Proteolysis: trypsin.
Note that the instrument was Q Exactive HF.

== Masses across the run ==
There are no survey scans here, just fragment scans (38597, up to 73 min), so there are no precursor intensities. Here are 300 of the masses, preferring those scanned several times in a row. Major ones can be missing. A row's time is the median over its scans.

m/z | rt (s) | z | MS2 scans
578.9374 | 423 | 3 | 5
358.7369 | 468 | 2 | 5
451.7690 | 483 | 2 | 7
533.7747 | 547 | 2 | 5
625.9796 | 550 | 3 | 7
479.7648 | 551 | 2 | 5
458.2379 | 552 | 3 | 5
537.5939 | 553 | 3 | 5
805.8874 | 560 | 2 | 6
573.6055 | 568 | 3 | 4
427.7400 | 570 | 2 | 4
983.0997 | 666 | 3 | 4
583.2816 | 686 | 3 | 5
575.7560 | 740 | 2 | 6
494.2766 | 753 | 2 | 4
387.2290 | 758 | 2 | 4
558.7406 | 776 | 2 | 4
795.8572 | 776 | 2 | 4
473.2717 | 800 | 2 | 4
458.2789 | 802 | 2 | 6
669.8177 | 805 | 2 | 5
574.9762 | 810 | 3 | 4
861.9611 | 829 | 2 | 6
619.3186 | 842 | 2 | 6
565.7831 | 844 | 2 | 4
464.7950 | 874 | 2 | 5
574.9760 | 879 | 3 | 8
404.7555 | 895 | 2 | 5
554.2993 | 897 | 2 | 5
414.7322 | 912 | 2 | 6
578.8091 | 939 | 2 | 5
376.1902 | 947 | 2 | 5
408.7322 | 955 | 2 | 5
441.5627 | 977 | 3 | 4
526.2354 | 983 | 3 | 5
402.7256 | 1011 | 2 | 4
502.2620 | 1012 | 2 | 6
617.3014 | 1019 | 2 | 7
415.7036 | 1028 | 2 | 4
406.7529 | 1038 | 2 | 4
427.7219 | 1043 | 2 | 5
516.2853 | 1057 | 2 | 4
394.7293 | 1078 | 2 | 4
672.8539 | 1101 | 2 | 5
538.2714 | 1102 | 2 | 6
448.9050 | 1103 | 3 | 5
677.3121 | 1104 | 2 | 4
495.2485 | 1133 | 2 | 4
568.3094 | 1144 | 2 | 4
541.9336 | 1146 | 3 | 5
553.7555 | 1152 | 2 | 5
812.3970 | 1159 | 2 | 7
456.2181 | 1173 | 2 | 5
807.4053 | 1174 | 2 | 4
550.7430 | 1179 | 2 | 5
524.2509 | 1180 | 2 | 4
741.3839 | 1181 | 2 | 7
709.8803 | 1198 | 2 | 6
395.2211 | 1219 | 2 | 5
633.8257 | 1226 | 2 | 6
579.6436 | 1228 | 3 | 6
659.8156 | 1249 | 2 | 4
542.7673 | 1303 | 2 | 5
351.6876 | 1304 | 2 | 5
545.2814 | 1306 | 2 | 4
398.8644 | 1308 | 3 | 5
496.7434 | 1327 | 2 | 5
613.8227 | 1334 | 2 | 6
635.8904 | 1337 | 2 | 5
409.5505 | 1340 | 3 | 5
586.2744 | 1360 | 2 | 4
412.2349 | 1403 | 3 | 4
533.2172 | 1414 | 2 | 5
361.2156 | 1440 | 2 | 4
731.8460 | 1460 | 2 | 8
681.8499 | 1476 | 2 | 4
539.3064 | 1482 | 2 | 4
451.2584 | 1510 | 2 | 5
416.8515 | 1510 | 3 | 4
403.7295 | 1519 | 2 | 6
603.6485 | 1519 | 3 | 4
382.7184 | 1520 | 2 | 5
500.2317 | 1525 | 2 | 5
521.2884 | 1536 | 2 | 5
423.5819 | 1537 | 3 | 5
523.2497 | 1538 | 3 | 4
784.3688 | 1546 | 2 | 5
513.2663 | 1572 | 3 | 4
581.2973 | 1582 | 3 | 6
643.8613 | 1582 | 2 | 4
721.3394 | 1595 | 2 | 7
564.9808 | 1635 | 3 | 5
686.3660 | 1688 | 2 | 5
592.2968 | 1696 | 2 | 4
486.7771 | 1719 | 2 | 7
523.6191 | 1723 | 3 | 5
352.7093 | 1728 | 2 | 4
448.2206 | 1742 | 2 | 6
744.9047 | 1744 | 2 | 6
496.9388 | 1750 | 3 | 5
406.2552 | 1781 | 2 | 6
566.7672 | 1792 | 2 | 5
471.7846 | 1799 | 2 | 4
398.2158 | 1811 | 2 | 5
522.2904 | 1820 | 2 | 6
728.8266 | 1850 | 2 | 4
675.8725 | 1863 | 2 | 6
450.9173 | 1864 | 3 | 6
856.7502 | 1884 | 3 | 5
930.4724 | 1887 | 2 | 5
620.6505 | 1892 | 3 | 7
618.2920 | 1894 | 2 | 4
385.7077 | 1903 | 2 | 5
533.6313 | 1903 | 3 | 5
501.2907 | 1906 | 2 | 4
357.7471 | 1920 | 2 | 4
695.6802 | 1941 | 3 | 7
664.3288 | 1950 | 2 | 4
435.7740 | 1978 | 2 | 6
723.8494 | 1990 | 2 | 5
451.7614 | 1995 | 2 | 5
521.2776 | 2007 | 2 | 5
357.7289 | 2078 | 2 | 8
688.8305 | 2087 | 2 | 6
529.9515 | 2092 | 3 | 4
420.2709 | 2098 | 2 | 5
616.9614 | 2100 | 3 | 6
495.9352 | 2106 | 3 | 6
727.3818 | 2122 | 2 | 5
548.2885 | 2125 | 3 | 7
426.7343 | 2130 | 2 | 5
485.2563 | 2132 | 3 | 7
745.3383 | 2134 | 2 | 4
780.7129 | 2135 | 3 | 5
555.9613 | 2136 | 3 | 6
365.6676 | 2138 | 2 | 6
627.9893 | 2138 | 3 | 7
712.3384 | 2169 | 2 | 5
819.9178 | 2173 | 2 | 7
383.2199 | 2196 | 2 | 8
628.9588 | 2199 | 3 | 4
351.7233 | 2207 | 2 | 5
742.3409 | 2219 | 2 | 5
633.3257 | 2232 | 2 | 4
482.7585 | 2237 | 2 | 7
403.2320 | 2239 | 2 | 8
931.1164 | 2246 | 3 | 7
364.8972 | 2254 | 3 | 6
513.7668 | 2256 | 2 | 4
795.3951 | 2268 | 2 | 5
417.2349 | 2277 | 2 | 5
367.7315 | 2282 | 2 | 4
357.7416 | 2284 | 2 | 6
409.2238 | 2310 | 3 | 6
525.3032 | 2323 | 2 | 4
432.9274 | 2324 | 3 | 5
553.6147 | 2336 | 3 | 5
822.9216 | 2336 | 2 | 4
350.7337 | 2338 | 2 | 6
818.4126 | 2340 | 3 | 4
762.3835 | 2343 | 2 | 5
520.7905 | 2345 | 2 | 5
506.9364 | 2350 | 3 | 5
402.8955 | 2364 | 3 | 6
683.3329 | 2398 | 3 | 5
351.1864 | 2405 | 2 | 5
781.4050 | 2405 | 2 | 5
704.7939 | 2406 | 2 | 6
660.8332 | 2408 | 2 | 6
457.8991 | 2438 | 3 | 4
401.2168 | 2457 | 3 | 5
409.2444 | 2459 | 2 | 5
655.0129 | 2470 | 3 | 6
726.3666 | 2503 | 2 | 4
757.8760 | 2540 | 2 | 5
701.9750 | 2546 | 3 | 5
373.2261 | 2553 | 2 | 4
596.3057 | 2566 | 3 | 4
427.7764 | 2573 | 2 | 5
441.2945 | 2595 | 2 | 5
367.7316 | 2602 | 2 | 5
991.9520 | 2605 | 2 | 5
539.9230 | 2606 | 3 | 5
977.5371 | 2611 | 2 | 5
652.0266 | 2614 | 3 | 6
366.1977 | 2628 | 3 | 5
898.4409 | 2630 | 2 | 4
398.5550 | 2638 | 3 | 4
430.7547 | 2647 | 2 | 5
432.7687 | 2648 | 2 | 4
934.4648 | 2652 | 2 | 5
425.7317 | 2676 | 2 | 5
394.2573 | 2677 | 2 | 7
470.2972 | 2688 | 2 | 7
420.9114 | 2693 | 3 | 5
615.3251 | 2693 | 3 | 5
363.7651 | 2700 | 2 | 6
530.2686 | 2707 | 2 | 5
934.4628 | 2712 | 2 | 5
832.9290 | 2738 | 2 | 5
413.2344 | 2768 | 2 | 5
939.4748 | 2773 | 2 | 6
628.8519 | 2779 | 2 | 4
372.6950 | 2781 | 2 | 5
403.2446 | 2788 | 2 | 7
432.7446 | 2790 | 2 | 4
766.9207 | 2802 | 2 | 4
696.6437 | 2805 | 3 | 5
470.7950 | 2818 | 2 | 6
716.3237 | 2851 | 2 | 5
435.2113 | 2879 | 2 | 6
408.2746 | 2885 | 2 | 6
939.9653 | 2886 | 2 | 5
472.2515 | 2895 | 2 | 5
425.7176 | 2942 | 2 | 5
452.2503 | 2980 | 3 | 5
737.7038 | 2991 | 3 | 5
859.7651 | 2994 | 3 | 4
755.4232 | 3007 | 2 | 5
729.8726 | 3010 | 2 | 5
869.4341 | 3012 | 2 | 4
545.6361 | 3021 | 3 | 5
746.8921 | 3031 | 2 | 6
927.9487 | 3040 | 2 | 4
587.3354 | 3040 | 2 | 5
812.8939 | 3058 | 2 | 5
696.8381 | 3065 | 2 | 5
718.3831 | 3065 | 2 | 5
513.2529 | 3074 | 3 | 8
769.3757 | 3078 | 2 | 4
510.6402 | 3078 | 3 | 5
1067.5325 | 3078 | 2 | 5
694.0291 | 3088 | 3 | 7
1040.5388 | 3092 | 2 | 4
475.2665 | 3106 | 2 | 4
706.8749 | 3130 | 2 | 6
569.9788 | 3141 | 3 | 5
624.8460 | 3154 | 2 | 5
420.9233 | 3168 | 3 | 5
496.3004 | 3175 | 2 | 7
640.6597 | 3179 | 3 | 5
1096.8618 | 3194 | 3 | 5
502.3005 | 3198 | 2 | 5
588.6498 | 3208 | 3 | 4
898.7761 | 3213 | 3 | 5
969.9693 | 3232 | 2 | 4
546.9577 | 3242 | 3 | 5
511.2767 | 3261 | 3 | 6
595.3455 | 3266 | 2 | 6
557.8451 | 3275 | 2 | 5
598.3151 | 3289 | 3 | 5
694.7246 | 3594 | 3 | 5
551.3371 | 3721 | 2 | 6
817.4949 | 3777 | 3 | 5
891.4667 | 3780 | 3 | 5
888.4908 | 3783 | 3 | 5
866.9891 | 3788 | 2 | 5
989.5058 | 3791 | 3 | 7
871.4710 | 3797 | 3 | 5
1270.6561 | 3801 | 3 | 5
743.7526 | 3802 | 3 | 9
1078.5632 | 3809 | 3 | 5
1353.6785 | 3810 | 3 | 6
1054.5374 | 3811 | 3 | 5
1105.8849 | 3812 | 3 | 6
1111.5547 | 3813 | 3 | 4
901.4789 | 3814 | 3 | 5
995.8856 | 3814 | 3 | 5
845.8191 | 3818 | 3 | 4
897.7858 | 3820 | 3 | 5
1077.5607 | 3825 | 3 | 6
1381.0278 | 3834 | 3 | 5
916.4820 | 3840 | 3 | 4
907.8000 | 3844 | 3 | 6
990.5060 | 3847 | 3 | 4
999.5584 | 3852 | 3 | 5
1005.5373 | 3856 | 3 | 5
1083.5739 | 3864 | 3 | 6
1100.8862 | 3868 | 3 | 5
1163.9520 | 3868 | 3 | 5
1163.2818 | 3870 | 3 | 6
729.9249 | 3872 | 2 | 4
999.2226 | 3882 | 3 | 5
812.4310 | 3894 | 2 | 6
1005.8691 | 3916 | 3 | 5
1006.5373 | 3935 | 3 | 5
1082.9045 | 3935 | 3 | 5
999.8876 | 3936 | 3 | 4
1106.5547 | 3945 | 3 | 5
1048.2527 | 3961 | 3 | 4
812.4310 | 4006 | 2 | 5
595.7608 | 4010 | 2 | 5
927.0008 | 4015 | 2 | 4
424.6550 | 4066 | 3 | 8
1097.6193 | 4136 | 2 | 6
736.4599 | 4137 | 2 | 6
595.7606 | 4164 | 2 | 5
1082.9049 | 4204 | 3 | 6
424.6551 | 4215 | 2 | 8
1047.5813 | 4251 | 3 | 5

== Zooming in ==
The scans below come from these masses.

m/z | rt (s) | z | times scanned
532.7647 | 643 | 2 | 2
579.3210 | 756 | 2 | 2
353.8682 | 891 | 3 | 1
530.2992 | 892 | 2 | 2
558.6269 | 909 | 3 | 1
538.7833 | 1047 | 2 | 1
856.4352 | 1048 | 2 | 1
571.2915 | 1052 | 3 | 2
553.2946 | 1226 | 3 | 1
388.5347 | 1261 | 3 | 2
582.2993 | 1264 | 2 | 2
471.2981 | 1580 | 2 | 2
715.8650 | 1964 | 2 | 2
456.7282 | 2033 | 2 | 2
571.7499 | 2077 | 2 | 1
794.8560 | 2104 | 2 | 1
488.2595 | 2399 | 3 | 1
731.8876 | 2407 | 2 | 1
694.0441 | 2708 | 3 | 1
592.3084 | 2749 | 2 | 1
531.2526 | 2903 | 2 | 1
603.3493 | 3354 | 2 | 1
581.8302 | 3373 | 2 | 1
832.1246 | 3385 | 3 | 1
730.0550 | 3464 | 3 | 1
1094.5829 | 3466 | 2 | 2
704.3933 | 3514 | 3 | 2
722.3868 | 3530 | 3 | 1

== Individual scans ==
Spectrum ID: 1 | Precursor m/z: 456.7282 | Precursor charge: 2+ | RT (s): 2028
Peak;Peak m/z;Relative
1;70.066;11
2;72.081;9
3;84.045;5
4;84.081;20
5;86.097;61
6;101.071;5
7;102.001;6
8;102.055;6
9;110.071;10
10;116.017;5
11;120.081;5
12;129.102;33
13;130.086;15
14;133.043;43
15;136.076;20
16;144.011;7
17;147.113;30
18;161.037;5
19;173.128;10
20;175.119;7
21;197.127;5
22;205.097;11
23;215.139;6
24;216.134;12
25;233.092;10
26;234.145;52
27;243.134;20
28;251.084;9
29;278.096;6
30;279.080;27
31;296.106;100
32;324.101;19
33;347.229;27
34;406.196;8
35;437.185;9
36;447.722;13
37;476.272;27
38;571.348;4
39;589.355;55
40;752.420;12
Marked peaks:
  84.05 immonium E-H2O
  84.08 immonium K-NH3
  86.10 immonium L/I
  102.06 immonium E
  129.10 y1-H2O
  130.09 y1-NH3
  133.04 a1
  136.08 immonium Y
  147.11 y1
  215.14 int LE-CO
  216.13 y2-H2O
  234.15 y2
  243.13 int LE
  296.11 a2
  324.10 b2
  347.23 y3
  406.20 int YLE
  437.19 b3
  447.72 precursor-H2O²⁺
  476.27 y4
  571.35 y5-H2O
  589.36 y5
  752.42 y6
Putative peptide: C[+57.0215]YLELSK
Assignment confidence: tentative, 50%
Competing matches: C[+57.0215]YIELSK - tentative, 50%
I/L variants: identical fragment masses.

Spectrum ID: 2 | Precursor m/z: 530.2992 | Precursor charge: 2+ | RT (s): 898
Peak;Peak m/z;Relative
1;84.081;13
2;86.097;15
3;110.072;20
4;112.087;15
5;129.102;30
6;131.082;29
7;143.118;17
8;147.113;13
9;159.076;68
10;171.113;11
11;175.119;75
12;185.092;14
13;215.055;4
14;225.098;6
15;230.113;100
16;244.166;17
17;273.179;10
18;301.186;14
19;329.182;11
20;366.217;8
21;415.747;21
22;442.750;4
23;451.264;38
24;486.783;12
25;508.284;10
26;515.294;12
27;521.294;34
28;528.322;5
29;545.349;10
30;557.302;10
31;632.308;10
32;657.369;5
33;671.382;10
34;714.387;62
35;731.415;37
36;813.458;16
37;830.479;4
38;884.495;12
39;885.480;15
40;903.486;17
Marked peaks:
  86.10 immonium L/I
  112.09 immonium R-NH3
  131.08 a2
  143.12 int AV-CO
  159.08 b2
  171.11 int AV
  175.12 y1
  230.11 b3
  301.19 a4
  329.18 b4
  415.75 y7²⁺
  442.75 y8-NH3²⁺
  451.26 y8²⁺
  486.78 y9²⁺
  521.29 precursor-H2O²⁺
  528.32 y4-NH3
  545.35 y4
  657.37 y5-NH3
  714.39 y6-NH3
  731.42 y6
  813.46 y7-NH3
  830.48 y7
  884.50 y8-NH3
  885.48 b9
Putative peptide: SAAVGEITRR
Assignment confidence: firm, 99%
Competing matches: none

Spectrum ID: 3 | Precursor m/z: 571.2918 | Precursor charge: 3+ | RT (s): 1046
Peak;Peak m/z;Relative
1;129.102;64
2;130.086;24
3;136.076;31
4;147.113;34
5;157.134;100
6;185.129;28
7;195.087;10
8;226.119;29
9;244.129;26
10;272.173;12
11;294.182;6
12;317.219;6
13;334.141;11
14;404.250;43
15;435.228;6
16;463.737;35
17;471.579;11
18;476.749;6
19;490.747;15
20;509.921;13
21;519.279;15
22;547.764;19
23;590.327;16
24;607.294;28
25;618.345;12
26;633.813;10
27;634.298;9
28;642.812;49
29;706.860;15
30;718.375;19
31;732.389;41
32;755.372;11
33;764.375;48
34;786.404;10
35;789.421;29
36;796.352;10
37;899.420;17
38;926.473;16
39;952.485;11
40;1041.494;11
Marked peaks:
  129.10 y1-H2O
  130.09 y1-NH3
  147.11 y1
  157.13 a2
  185.13 b2
  195.09 int GH
  244.13 int DK
  317.22 y3
  404.25 y4
  435.23 y8²⁺
  463.74 y9²⁺
  471.58 y14³⁺
  490.75 b10²⁺
  509.92 y15³⁺
  519.28 y5
  547.76 b11²⁺
  607.29 y12²⁺
  618.35 y6
  633.81 y13-H2O²⁺
  634.30 y13-NH3²⁺
  642.81 y13²⁺
  706.86 y14²⁺
  732.39 y7
  755.37 y15-H2O²⁺
  764.38 y15²⁺
  786.40 b8
  926.47 y9
  1041.49 y10
Putative peptide: ALDKATADGHNVDSGLK
Assignment confidence: firm, 99%
Competing matches: none

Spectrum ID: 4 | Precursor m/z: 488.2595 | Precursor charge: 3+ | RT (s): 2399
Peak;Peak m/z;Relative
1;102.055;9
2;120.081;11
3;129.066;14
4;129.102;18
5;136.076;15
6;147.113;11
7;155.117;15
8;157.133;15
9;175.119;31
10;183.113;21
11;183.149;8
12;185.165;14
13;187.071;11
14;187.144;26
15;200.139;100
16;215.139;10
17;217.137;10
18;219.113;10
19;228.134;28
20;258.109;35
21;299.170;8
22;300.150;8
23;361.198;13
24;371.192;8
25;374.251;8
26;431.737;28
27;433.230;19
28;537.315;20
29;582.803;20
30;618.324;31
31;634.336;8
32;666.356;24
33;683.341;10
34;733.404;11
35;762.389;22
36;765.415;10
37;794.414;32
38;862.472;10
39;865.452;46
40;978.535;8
Marked peaks:
  102.06 immonium E
  129.07 int AG
  136.08 immonium Y
  175.12 y1
  187.07 int GE
  200.14 a2
  228.13 b2
  258.11 int QE
  299.17 b3
  371.19 int LAGE
  374.25 y3
  433.23 y7²⁺
  537.32 y4
  582.80 y10²⁺
  618.32 y11²⁺
  666.36 y5
  794.41 y6
  865.45 y7
  978.54 y8
Putative peptide: NLAGEIAQEYAKR
Assignment confidence: firm, 99%
Competing matches: none

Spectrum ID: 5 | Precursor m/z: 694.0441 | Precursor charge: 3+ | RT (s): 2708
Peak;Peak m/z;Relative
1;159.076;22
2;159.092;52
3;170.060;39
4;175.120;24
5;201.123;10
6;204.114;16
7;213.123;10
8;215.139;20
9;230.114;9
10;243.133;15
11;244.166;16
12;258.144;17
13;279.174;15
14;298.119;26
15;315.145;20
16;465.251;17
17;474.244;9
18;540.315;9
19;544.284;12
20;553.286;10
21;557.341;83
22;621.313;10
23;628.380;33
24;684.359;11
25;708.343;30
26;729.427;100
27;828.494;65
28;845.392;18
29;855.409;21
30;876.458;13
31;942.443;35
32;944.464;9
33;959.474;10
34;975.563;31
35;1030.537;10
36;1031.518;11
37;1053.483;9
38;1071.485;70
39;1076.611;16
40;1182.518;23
Marked peaks:
  175.12 y1
  201.12 int VT
  215.14 int TL
  230.11 int QT
  258.14 int SVA
  279.17 y5²⁺
  540.32 y5-NH3
  544.28 b10-H2O²⁺
  553.29 b10²⁺
  557.34 y5
  628.38 y6
  729.43 y7
  828.49 y8
  876.46 b8
  975.56 y9
  1076.61 y10
Putative peptide: SSVAQKFQQTFVTAPATLR
Assignment confidence: good, 90%
Competing matches: none

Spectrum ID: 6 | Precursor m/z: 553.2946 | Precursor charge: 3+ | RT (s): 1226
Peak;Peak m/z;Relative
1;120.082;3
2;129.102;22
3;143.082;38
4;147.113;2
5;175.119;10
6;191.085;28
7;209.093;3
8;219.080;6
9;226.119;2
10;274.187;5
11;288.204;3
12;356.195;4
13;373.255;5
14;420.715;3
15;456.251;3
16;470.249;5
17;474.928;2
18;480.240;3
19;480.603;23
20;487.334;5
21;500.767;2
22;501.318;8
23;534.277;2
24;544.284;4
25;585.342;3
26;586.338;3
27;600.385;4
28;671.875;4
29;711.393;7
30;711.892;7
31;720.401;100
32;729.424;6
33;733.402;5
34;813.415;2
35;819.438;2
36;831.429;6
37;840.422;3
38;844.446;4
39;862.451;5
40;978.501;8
Marked peaks:
  175.12 y1
  191.09 a2
  219.08 b2
  274.19 y2
  373.26 y3
  480.24 y8²⁺
  480.60 y12³⁺
  501.32 y4
  544.28 y9²⁺
  600.39 y5
  671.88 y11²⁺
  711.39 y12-H2O²⁺
  711.89 y12-NH3²⁺
  720.40 y12²⁺
  729.42 y6
  844.45 y7
Putative peptide: SMPVRKDDEVQVVR
Assignment confidence: firm, 99%
Competing matches: none

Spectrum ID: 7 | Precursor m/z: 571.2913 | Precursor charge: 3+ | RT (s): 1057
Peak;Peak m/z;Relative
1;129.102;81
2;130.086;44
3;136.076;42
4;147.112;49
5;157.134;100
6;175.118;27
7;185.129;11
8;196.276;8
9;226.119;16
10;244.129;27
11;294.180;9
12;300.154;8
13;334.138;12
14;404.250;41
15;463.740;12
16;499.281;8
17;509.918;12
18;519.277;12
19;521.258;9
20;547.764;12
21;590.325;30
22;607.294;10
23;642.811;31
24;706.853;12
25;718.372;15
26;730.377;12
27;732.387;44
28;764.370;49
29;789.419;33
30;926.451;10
The same precursor as scan 3 and at about the same time. Shared peaks include that scan's y5, y7, y9²⁺, y12²⁺, y13²⁺, y14²⁺, y15²⁺ and y15³⁺.
Marked peaks:
  129.10 y1-H2O
  130.09 y1-NH3
  147.11 y1
  157.13 a2
  185.13 b2
  244.13 int DK
  300.15 b3
  404.25 y4
  463.74 y9²⁺
  499.28 b5
  509.92 y15³⁺
  519.28 y5
  521.26 y10²⁺
  547.76 b11²⁺
  607.29 y12²⁺
  642.81 y13²⁺
  706.85 y14²⁺
  732.39 y7
  764.37 y15²⁺
Putative peptide: ALDKATADGHNVDSGLK
Assignment confidence: firm, 99%
Competing matches: none

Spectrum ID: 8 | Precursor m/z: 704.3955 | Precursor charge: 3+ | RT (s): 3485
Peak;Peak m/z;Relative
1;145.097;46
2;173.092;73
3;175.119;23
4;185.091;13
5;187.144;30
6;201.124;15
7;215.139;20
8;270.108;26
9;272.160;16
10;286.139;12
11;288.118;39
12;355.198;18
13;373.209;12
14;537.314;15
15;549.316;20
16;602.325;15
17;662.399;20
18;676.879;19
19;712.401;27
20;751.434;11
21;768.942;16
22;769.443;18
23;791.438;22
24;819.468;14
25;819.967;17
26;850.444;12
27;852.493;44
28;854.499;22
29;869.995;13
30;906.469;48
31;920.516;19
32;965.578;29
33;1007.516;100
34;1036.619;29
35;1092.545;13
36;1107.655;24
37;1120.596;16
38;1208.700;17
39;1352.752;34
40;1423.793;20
Marked peaks:
  145.10 a2
  173.09 b2
  175.12 y1
  187.14 int TL-CO
  201.12 int VT
  215.14 int TL
  272.16 b3
  355.20 b4-H2O
  373.21 b4
  537.31 y4
  676.88 y13²⁺
  712.40 y14²⁺
  768.94 y15²⁺
  769.44 y15²⁺ iso1
  819.47 y16²⁺
  819.97 y16²⁺ iso1
  852.49 y7
  870.00 y17²⁺
  920.52 y18²⁺
  965.58 y8
  1036.62 y9
  1107.66 y10
  1208.70 y11
  1352.75 y13
  1423.79 y14
Putative peptide: TAVTTTLAGSTAALTTLFSKR
Assignment confidence: firm, 99%
Competing matches: none

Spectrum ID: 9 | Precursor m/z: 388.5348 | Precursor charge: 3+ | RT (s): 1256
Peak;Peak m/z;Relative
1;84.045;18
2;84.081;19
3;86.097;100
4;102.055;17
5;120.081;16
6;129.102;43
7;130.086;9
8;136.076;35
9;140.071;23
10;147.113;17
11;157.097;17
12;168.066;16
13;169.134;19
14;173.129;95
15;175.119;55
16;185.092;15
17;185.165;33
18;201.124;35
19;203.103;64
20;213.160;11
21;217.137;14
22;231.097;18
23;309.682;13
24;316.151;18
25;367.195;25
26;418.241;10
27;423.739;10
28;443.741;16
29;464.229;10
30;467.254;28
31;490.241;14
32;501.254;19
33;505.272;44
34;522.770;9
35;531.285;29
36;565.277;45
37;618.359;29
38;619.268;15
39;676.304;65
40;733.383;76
Marked peaks:
  84.05 immonium E-H2O
  84.08 immonium K-NH3
  86.10 immonium L/I
  102.06 immonium E
  173.13 int SI-CO
  175.12 y1
  201.12 int SI
  203.10 a2
  231.10 b2
  309.68 y5²⁺
  316.15 int SID
  367.20 y6²⁺
  418.24 y3
  423.74 y7²⁺
  467.25 y8²⁺
  505.27 y4
  522.77 y9-H2O²⁺
  618.36 y5
  733.38 y6
Putative peptide: TESIDLSKDR
Assignment confidence: firm, 99%
Competing matches: none

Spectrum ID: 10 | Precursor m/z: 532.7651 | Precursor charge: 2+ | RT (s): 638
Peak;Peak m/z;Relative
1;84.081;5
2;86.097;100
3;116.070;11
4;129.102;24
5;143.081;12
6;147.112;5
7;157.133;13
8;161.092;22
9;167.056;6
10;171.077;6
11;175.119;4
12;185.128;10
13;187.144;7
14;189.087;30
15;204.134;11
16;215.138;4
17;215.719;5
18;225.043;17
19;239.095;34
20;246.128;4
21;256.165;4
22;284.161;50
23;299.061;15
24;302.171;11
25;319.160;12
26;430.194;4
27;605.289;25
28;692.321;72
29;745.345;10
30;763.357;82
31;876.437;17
Marked peaks:
  84.08 immonium K-NH3
  86.10 immonium L/I
  129.10 y1-H2O
  147.11 y1
  157.13 int IA-CO
  161.09 a2
  171.08 b2-H2O
  185.13 int IA
  187.14 int TI-CO
  189.09 b2
  204.13 y2
  215.14 int TI
  284.16 b3-H2O
  302.17 b3
  319.16 y3
  430.19 y4-NH3
  605.29 y6
  692.32 y7
  745.35 y8-H2O
  763.36 y8
  876.44 y9
Putative peptide: STIASASQDGK
Assignment confidence: firm, 99%
Competing matches: none

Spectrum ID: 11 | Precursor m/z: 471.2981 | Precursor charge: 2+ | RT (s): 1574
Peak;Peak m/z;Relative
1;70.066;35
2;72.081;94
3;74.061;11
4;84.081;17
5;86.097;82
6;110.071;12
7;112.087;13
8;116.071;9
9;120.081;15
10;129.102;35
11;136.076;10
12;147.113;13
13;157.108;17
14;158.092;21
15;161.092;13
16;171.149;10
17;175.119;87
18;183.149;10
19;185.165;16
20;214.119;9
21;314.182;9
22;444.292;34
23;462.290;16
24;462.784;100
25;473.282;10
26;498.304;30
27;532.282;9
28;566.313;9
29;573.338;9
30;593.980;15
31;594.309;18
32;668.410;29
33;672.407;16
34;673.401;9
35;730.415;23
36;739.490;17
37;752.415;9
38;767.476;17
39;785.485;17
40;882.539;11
Marked peaks:
  72.08 immonium V
  86.10 immonium L/I
  112.09 immonium R-NH3
  157.11 y1-H2O
  158.09 y1-NH3
  175.12 y1
  444.29 y4
  462.29 precursor-H2O²⁺
  462.78 precursor-NH3²⁺
  498.30 b4
  573.34 y5
  672.41 y6
  767.48 b7
  785.49 y7
Putative peptide: RIVEVVAR
Assignment confidence: fair, 75%
Competing matches: RLVAVEVR - speculative, 10%
The fragments do not clearly separate these candidates.

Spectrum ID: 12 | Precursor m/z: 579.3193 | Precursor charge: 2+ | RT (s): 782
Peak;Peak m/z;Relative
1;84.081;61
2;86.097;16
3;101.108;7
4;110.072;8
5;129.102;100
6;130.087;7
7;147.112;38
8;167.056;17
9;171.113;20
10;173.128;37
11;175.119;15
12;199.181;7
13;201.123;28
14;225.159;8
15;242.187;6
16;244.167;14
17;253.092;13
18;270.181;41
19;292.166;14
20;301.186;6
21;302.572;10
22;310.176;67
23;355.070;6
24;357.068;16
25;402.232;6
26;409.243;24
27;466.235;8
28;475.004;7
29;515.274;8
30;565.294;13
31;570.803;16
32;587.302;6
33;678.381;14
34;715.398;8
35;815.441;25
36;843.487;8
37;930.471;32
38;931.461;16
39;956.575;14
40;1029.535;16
Marked peaks:
  84.08 immonium K-NH3
  86.10 immonium L/I
  101.11 a1
  110.07 immonium H
  129.10 y1-H2O
  130.09 y1-NH3
  147.11 y1
  244.17 y2
  301.19 y3
  402.23 y4
  515.27 y9²⁺
  565.29 y5
  570.80 precursor-NH3²⁺
  678.38 y6
  815.44 y7
  930.47 y8
  1029.54 y9
Putative peptide: KVDHIYTGPK
Assignment confidence: firm, 99%
Competing matches: none

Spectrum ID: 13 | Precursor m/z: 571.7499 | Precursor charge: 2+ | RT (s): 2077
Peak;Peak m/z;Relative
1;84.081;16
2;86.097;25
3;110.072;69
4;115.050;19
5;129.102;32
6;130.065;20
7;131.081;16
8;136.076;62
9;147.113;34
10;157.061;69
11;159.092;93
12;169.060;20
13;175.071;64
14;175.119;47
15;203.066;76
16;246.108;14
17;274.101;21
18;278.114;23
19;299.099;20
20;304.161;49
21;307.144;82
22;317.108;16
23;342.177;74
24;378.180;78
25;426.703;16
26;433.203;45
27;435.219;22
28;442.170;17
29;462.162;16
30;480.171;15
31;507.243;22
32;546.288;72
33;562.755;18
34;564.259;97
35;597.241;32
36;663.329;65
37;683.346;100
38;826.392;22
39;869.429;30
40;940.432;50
Marked peaks:
  84.08 immonium K-NH3
  115.05 int GG
  129.10 y1-H2O
  136.08 immonium Y
  147.11 y1
  159.09 immonium W
  175.07 a2
  203.07 b2
  278.11 int GGY
  299.10 b4-H2O
  307.14 y2
  317.11 b4
  378.18 y3
  462.16 b5-H2O
  480.17 b5
  564.26 y4
  663.33 y5
  826.39 y6
  940.43 y8
Putative peptide: SDGGYVWAC[+57.0215]K
Assignment confidence: firm, 99%
Competing matches: none

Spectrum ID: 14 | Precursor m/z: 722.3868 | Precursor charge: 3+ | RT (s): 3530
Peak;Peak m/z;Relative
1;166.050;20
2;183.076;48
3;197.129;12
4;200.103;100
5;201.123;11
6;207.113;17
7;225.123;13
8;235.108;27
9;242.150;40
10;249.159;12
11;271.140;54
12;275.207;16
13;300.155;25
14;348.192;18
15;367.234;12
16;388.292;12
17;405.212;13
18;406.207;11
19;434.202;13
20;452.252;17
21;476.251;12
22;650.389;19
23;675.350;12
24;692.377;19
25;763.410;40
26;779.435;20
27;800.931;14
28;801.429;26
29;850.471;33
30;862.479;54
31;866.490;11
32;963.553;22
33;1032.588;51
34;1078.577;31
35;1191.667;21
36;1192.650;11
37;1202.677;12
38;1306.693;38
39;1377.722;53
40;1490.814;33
Marked peaks:
  183.08 b2-NH3
  200.10 b2
  207.11 int AY-CO
  235.11 int AY
  242.15 int IQ
  271.14 b3
  275.21 y2
  348.19 int AYI
  388.29 y3
  405.21 int YIQ
  406.21 a4
  434.20 b4
  476.25 int QAYI
  650.39 y5
  675.35 b6
  779.44 y6
  800.93 y14-H2O²⁺
  801.43 y14-NH3²⁺
  850.47 y7
  866.49 y15²⁺
  963.55 y8
  1078.58 y9
  1191.67 y10
  1306.69 y11
  1377.72 y12
  1490.81 y13
Putative peptide: AQAYIQLADLDLAEFDIKK
Assignment confidence: firm, 99%
Competing matches: none
Probable second peptide in the scan: ELGIGIVAYSPLGR, 2+, precursor 722.91. Ions: b3 300.16, y6 692.38, y7 763.41, y8 862.48, y10 1032.59

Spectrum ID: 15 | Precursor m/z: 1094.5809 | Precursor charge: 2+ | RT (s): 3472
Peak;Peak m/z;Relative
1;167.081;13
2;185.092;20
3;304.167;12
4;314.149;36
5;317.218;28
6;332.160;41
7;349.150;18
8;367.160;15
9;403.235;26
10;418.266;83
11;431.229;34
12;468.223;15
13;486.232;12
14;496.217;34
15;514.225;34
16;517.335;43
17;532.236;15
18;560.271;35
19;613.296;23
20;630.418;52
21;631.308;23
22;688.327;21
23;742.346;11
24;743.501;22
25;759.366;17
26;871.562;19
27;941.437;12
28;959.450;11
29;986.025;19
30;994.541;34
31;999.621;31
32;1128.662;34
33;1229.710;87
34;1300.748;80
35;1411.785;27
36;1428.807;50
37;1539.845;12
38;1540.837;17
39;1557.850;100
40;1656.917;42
Marked peaks:
  167.08 int PS-H2O
  185.09 int PS
  314.15 int PSF-H2O
  317.22 y3
  332.16 int PSF
  367.16 b4-H2O
  418.27 y4
  431.23 int PSFV
  514.23 b5-H2O
  517.34 y5
  532.24 b5
  560.27 int PSFVE
  613.30 b6-H2O
  630.42 y6
  631.31 b6
  688.33 int PSFVEQ
  742.35 b7-H2O
  743.50 y7
  871.56 y8
  941.44 b9-H2O
  959.45 b9
  986.03 y18-NH3²⁺
  994.54 y18²⁺
  999.62 y9
  1128.66 y10
  1229.71 y11
  1300.75 y12
  1411.79 y13-NH3
  1428.81 y13
  1539.85 y14-H2O
  1540.84 y14-H2O iso1
  1557.85 y14
  1656.92 y15
Putative peptide: EAPSFVEQATEQQILVTGIK
Assignment confidence: firm, 99%
Competing matches: none

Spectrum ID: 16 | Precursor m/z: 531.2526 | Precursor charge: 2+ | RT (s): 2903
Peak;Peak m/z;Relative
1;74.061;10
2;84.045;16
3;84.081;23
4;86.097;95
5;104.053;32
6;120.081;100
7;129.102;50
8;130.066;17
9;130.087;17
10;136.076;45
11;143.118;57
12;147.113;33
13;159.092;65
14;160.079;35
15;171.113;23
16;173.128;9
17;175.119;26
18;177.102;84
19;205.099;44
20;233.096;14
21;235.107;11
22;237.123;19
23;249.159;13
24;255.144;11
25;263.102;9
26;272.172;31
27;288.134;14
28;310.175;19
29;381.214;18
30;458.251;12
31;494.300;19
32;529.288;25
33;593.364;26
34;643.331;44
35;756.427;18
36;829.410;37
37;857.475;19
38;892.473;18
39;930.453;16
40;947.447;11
Marked peaks:
  74.06 immonium T
  104.05 immonium M
  159.09 immonium W
  175.12 y1
  205.10 a2
  233.10 b2
  255.14 y2-NH3
  272.17 y2
  458.25 y3
  529.29 y4
  643.33 y5
  829.41 y6
  930.45 y7
Putative peptide: MTWNAWPR
Assignment confidence: firm, 99%
Competing matches: none

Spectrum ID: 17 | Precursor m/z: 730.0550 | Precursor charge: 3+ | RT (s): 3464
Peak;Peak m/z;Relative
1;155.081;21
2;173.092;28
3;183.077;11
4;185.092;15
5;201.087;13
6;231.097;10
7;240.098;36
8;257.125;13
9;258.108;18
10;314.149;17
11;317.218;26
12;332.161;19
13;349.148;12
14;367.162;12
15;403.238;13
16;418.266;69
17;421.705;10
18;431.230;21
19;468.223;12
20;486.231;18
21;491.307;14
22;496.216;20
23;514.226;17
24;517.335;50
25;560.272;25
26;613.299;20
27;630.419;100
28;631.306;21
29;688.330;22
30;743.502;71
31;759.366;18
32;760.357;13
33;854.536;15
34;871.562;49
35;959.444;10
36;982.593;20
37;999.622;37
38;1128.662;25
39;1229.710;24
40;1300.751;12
The same neutral mass as scan 15, at another charge and at about the same time. The peaks in common include scan 15's y5, y6, y7, y8, y9, y10, y11 and y12.
Marked peaks:
  173.09 a2
  183.08 b2-H2O
  185.09 int PS
  201.09 b2
  231.10 int TE
  240.10 int EQ-H2O
  257.13 int QQ
  258.11 int EQ
  314.15 int PSF-H2O
  317.22 y3
  332.16 int PSF
  367.16 b4-H2O
  418.27 y4
  431.23 int PSFV
  491.31 y9-H2O²⁺
  514.23 b5-H2O
  517.34 y5
  560.27 int PSFVE
  613.30 b6-H2O
  630.42 y6
  631.31 b6
  688.33 int PSFVEQ
  743.50 y7
  760.36 b7
  854.54 y8-NH3
  871.56 y8
  959.44 b9
  982.59 y9-NH3
  999.62 y9
  1128.66 y10
  1229.71 y11
  1300.75 y12
Putative peptide: EAPSFVEQATEQQILVTGIK
Assignment confidence: firm, 99%
Competing matches: none

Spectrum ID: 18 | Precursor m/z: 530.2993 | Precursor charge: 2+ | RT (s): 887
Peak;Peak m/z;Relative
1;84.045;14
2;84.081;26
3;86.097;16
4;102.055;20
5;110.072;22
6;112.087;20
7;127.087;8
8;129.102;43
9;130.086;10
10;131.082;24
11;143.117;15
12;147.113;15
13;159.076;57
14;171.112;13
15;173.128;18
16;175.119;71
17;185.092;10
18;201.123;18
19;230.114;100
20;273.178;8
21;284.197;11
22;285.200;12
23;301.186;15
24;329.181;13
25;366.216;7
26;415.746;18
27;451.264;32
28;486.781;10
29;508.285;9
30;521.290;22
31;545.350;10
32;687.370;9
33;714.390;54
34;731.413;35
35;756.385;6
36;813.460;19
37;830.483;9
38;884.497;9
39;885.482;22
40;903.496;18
The same precursor as scan 2 and at about the same time. Shared peaks include scan 2's b9, y1, y4, y6, y7, y7²⁺, y8²⁺ and y9²⁺.
Marked peaks:
  84.05 immonium E-H2O
  86.10 immonium L/I
  102.06 immonium E
  112.09 immonium R-NH3
  131.08 a2
  143.12 int AV-CO
  159.08 b2
  171.11 int AV
  175.12 y1
  230.11 b3
  301.19 a4
  329.18 b4
  366.22 y6²⁺
  415.75 y7²⁺
  451.26 y8²⁺
  486.78 y9²⁺
  521.29 precursor-H2O²⁺
  545.35 y4
  714.39 y6-NH3
  731.41 y6
  813.46 y7-NH3
  830.48 y7
  884.50 y8-NH3
  885.48 b9
Putative peptide: SAAVGEITRR
Assignment confidence: firm, 99%
Competing matches: none

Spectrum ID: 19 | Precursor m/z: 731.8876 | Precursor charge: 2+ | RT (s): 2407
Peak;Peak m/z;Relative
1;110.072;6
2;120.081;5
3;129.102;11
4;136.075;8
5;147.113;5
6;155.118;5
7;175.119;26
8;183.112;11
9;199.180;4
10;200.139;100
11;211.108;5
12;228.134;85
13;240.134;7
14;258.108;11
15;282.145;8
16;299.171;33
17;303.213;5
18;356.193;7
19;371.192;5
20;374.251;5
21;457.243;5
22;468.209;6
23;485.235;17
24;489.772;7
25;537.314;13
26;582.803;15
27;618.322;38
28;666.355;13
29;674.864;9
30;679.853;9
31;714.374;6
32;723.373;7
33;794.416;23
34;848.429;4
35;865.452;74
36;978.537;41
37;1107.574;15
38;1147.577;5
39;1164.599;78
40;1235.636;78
Same neutral mass as scan 4, at another charge and at about the same time. The peaks in common include that scan's y3, y4, y5, y6, y7, y8, y10²⁺ and y11²⁺.
Marked peaks:
  136.08 immonium Y
  175.12 y1
  200.14 a2
  211.11 b2-NH3
  228.13 b2
  258.11 int QE
  282.15 b3-NH3
  299.17 b3
  303.21 y2
  356.19 b4
  371.19 int LAGE
  374.25 y3
  457.24 a5
  468.21 b5-NH3
  485.24 b5
  489.77 y8²⁺
  537.31 y4
  582.80 y10²⁺
  618.32 y11²⁺
  666.36 y5
  674.86 y12²⁺
  723.37 precursor-NH3²⁺
  794.42 y6
  848.43 y7-NH3
  865.45 y7
  978.54 y8
  1107.57 y9
  1147.58 y10-NH3
  1164.60 y10
  1235.64 y11
Putative peptide: NLAGEIAQEYAKR
Assignment confidence: firm, 99%
Competing matches: none

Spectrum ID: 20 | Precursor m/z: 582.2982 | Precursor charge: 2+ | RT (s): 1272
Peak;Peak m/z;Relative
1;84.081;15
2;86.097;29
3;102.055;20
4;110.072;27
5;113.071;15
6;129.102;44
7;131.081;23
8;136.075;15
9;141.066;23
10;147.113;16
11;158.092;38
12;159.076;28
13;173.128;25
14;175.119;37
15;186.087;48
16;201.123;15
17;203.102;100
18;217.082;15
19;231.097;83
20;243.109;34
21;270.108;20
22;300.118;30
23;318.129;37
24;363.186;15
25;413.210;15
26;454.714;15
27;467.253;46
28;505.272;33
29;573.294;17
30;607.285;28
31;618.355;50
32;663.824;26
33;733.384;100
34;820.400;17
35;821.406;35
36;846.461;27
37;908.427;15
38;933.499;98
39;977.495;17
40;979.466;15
The same neutral mass as scan 9, at another charge and at about the same time. Shared peaks include scan 9's b2, y1, y4, y5, y6 and y8²⁺.
Marked peaks:
  84.08 immonium K-NH3
  86.10 immonium L/I
  102.06 immonium E
  158.09 y1-NH3
  173.13 int SI-CO
  175.12 y1
  201.12 int SI
  203.10 a2
  217.08 int ES
  231.10 b2
  300.12 b3-H2O
  318.13 b3
  467.25 y8²⁺
  505.27 y4
  573.29 precursor-H2O²⁺
  618.36 y5
  733.38 y6
  846.46 y7
  933.50 y8
Putative peptide: TESIDLSKDR
Assignment confidence: firm, 99%
Competing matches: none

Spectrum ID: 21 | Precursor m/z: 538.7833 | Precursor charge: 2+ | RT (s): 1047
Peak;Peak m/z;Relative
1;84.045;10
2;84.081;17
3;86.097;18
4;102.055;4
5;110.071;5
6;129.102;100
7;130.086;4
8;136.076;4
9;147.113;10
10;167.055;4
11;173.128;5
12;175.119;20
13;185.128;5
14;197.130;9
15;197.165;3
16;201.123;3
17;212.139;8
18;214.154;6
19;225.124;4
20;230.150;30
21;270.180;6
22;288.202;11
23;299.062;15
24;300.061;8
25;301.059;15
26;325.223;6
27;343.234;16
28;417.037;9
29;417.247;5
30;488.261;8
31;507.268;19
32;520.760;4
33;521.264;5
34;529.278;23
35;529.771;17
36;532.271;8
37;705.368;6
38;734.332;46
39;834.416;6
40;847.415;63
Marked peaks:
  84.05 immonium E-H2O
  84.08 immonium K-NH3
  86.10 immonium L/I
  102.06 immonium E
  173.13 int IS-CO
  175.12 y1
  201.12 int IS
  212.14 b2-H2O
  230.15 b2
  288.20 y2
  325.22 b3-H2O
  343.23 b3
  417.25 y3
  488.26 y8²⁺
  532.27 y4
  734.33 y6
  847.42 y7
Putative peptide: TKISDDELR
Assignment confidence: firm, 99%
Competing matches: none

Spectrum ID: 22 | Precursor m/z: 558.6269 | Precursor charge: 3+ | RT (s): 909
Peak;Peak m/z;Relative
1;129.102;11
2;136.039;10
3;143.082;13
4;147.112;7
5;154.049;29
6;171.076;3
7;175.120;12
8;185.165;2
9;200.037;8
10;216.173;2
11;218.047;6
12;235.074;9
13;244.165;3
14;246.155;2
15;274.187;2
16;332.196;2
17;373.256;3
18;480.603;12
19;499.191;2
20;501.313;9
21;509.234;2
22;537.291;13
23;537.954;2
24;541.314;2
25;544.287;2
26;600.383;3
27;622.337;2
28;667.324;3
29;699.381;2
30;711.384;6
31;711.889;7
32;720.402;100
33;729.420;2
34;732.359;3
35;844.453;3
Relative to scan 6, the neutral mass is about 16.00 Da heavier. Recurring here: scan 6's y3, y4, y5, y6, y7, y9²⁺, y12²⁺ and y12³⁺. Shifted by that mass: that scan's b2 to 235.07.
Marked peaks:
  171.08 b2-CH4SO
  175.12 y1
  235.07 b2
  274.19 y2
  373.26 y3
  480.60 y12³⁺
  501.31 y4
  537.29 precursor-CH4SO³⁺
  544.29 y9²⁺
  600.38 y5
  622.34 y10²⁺
  711.38 y12-H2O²⁺
  711.89 y12-NH3²⁺
  720.40 y12²⁺
  729.42 y6
  844.45 y7
Putative peptide: SM[+15.9949]PVRKDDEVQVVR
Assignment confidence: firm, 99%
Competing matches: none

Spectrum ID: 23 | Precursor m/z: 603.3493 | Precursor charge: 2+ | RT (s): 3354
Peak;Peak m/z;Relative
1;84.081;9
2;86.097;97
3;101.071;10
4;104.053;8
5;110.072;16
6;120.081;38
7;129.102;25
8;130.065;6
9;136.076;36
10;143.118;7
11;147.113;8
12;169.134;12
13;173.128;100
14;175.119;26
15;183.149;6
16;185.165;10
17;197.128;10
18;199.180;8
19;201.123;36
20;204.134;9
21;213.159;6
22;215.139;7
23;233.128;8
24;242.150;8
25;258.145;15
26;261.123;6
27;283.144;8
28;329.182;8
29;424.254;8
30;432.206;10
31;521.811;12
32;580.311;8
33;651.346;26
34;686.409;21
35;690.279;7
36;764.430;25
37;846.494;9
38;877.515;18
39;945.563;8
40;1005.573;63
Marked peaks:
  86.10 immonium L/I
  136.08 immonium Y
  173.13 a2
  175.12 y1
  201.12 b2
  242.15 int GAL
  258.15 b3
  329.18 b4
  424.25 b5-H2O
  580.31 y4
  651.35 y5
  764.43 y6
  877.52 y7
  1005.57 y9
Putative peptide: TVGALIALYER
Assignment confidence: firm, 99%
Competing matches: none

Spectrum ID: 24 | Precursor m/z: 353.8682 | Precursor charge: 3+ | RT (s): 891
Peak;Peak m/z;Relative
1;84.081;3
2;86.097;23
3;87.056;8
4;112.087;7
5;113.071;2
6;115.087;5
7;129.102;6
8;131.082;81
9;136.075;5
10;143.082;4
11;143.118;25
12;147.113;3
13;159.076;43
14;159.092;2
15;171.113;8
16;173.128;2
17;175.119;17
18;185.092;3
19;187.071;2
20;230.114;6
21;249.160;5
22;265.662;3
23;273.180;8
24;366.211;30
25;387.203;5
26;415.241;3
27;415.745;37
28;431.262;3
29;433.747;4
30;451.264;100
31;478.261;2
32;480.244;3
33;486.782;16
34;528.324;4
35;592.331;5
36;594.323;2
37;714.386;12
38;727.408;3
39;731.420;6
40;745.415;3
Same neutral mass as scan 2, in a different charge state and at about the same time. Shared peaks include that scan's b2, b3, y1, y6, y7²⁺, y8²⁺ and y9²⁺.
Marked peaks:
  86.10 immonium L/I
  112.09 immonium R-NH3
  115.09 int AA-CO
  131.08 a2
  143.08 int AA
  143.12 int AV-CO
  159.08 b2
  171.11 int AV
  175.12 y1
  187.07 int GE
  230.11 b3
  273.18 y4²⁺
  366.21 y6²⁺
  415.24 y3-NH3
  415.75 y7²⁺
  451.26 y8²⁺
  486.78 y9²⁺
  528.32 y4-NH3
  714.39 y6-NH3
  731.42 y6
Putative peptide: SAAVGEITRR
Assignment confidence: firm, 99%
Competing matches: none

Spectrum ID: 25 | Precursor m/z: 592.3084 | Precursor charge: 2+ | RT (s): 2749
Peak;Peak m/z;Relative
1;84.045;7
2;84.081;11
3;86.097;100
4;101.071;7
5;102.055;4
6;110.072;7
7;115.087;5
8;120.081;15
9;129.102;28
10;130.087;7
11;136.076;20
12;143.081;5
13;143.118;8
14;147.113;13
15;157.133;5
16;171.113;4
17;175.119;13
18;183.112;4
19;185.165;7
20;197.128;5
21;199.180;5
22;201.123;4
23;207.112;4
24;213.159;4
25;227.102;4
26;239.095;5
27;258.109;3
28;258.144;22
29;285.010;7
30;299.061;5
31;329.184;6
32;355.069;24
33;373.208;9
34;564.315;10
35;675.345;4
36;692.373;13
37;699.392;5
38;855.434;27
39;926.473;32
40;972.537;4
Marked peaks:
  84.05 immonium E-H2O
  86.10 immonium L/I
  101.07 immonium Q
  102.06 immonium E
  120.08 immonium F
  136.08 immonium Y
  143.12 int GI-CO
  171.11 int GI
  175.12 y1
  258.14 b3
  329.18 b4
  564.32 y4
  675.35 y5-NH3
  692.37 y5
  855.43 y6
  926.47 y7
Putative peptide: SGIAYQFIER
Assignment confidence: firm, 99%
Competing matches: none

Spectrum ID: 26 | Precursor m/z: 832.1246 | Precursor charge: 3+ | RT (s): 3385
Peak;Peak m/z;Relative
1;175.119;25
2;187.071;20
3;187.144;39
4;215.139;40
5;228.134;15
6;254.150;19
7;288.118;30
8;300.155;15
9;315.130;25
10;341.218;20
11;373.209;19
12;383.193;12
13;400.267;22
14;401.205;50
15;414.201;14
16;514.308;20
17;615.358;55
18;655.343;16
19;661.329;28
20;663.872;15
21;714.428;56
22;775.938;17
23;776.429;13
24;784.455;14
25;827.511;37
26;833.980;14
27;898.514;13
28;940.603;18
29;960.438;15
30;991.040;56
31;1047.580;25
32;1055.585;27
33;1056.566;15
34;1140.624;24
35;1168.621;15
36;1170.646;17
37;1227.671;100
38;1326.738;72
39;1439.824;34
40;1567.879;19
Marked peaks:
  175.12 y1
  187.14 a2
  215.14 b2
  228.13 int VQ
  300.16 int AEV
  315.13 int GQQ[+0.9840]
  341.22 int VQI
  400.27 y3
  401.21 int TAEV
  414.20 int EVGQ
  514.31 y4
  615.36 y5
  663.87 y12²⁺
  714.43 y6
  775.94 y14-NH3²⁺
  827.51 y7
  833.98 y15²⁺
  940.60 y8
  991.04 y18²⁺
  1140.62 y21²⁺
  1168.62 b11
  1170.65 y10
  1227.67 y11
  1326.74 y12
  1439.82 y13
  1567.88 y14
Putative peptide: LTAEVGQQ[+0.9840]VQIVGDDLLVTNPKR
Assignment confidence: fair, 65%
Competing matches: LTAEVGQ[+0.9840]QVQIVGDDLLVTNPKR - speculative, 30%
Too few site-determining ions to place the modification firmly.

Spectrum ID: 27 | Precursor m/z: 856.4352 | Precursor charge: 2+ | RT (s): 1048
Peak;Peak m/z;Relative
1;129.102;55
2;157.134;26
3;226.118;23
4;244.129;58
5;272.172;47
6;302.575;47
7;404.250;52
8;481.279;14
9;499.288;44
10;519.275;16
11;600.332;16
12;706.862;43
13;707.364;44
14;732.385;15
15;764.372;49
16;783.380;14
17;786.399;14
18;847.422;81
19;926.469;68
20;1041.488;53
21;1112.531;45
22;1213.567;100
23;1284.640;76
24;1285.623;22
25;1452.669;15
The same neutral mass as scan 3, at another charge and at about the same time. Shared peaks include that scan's b8, y4, y5, y7, y9, y10, y14²⁺ and y15²⁺.
Marked peaks:
  129.10 y1-H2O
  157.13 a2
  244.13 int DK
  404.25 y4
  481.28 b5-H2O
  499.29 b5
  519.28 y5
  600.33 b6
  706.86 y14²⁺
  707.36 y14²⁺ iso1
  732.39 y7
  764.37 y15²⁺
  783.38 b16²⁺
  786.40 b8
  847.42 precursor-H2O²⁺
  926.47 y9
  1041.49 y10
  1112.53 y11
  1213.57 y12
  1452.67 b15
Putative peptide: ALDKATADGHNVDSGLK
Assignment confidence: firm, 99%
Competing matches: none

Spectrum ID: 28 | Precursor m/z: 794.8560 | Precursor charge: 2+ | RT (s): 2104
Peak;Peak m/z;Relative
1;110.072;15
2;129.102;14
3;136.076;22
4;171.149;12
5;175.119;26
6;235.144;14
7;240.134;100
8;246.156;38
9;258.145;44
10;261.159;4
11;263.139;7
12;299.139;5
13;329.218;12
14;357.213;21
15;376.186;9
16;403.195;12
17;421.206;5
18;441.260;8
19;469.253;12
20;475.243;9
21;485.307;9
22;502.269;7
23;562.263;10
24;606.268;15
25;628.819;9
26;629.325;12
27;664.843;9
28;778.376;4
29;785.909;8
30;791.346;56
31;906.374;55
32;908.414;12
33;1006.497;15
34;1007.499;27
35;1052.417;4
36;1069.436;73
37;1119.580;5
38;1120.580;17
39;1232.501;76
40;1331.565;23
Marked peaks:
  136.08 immonium Y
  175.12 y1
  235.14 int VY-CO
  240.13 b3-H2O
  246.16 y2
  258.15 b3
  263.14 int VY
  329.22 a4
  357.21 b4
  502.27 b5-H2O
  606.27 y5
  791.35 y7
  906.37 y8
  1052.42 y9-NH3
  1069.44 y9
  1232.50 y10
  1331.57 y11
Putative peptide: GTVVYYDGQMNDAR
Assignment confidence: firm, 99%
Competing matches: none

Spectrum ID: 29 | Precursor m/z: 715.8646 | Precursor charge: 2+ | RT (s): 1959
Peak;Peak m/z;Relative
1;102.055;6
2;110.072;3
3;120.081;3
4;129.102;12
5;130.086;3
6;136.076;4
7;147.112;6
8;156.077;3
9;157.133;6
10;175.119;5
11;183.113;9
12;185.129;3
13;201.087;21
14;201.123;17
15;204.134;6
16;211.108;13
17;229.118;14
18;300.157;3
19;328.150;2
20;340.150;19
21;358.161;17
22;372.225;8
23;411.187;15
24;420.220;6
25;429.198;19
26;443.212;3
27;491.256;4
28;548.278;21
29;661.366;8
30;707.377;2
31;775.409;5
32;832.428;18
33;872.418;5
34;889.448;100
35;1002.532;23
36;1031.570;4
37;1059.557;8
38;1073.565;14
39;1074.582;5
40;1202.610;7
Marked peaks:
  102.06 a1
  157.13 int AI-CO
  175.12 y1
  185.13 int AI
  201.09 int EA
  201.12 a2
  211.11 b2-H2O
  229.12 b2
  300.16 int VEA
  340.15 b3-H2O
  358.16 b3
  411.19 b4-H2O
  420.22 y4
  429.20 b4
  491.26 y5
  548.28 y6
  661.37 y7
  775.41 y8
  832.43 y9
  872.42 y10-NH3
  889.45 y10
  1002.53 y11
  1073.57 y12
  1202.61 y13
Putative peptide: EVEAIGGNIGASASR
Assignment confidence: firm, 99%
Competing matches: none

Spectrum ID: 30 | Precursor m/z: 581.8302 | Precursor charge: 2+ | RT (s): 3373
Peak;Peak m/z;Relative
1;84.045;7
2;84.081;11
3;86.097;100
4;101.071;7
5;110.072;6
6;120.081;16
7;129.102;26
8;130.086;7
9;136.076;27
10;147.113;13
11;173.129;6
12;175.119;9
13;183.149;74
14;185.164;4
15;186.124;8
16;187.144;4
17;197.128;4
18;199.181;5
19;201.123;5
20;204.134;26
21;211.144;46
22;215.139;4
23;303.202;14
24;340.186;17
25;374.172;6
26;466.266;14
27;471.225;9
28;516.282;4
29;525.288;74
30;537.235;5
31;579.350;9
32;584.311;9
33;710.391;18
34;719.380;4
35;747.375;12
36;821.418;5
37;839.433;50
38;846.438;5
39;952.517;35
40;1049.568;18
Marked peaks:
  84.05 immonium E-H2O
  84.08 immonium K-NH3
  86.10 immonium L/I
  129.10 y1-H2O
  130.09 y1-NH3
  136.08 immonium Y
  147.11 y1
  183.15 a2
  186.12 y2-H2O
  204.13 y2
  211.14 b2
  303.20 y3
  340.19 int PLE
  374.17 int LEM
  466.27 y4
  471.23 int PLEM
  516.28 y9-H2O²⁺
  525.29 y9²⁺
  537.24 int EMLY
  579.35 y5
  584.31 b5
  710.39 y6
  747.38 int PLEMLY
  821.42 y7-H2O
  839.43 y7
  952.52 y8
  1049.57 y9
Putative peptide: IPLEMLYVGK
Assignment confidence: tentative, 50%
Competing matches: LPLEMIYVGK - tentative, 50%
I/L variants: identical fragment masses.

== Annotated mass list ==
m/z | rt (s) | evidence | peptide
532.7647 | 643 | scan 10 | STIASASQDGK
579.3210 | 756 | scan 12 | KVDHIYTGPK
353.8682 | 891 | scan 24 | SAAVGEITRR
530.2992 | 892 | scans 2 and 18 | SAAVGEITRR
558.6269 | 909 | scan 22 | SM[+15.9949]PVRKDDEVQVVR
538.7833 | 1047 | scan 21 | TKISDDELR
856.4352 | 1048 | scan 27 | ALDKATADGHNVDSGLK
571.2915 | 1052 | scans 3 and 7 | ALDKATADGHNVDSGLK
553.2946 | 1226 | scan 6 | SMPVRKDDEVQVVR
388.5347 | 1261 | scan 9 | TESIDLSKDR
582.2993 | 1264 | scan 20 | TESIDLSKDR
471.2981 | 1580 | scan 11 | RIVEVVAR (uncertain)
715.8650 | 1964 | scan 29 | EVEAIGGNIGASASR
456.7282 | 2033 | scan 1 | C[+57.0215]YLELSK (I or L uncertain)
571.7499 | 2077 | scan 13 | SDGGYVWAC[+57.0215]K
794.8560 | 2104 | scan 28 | GTVVYYDGQMNDAR
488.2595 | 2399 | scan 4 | NLAGEIAQEYAKR
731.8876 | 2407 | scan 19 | NLAGEIAQEYAKR
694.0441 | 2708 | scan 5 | SSVAQKFQQTFVTAPATLR
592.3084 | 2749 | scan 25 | SGIAYQFIER
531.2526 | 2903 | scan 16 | MTWNAWPR
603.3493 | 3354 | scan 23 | TVGALIALYER
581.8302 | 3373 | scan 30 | IPLEMLYVGK (I or L uncertain)
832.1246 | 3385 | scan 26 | LTAEVGQQ[+0.9840]VQIVGDDLLVTNPKR (site uncertain)
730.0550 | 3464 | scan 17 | EAPSFVEQATEQQILVTGIK
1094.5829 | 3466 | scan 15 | EAPSFVEQATEQQILVTGIK
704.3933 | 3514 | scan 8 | TAVTTTLAGSTAALTTLFSKR
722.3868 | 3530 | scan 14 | AQAYIQLADLDLAEFDIKK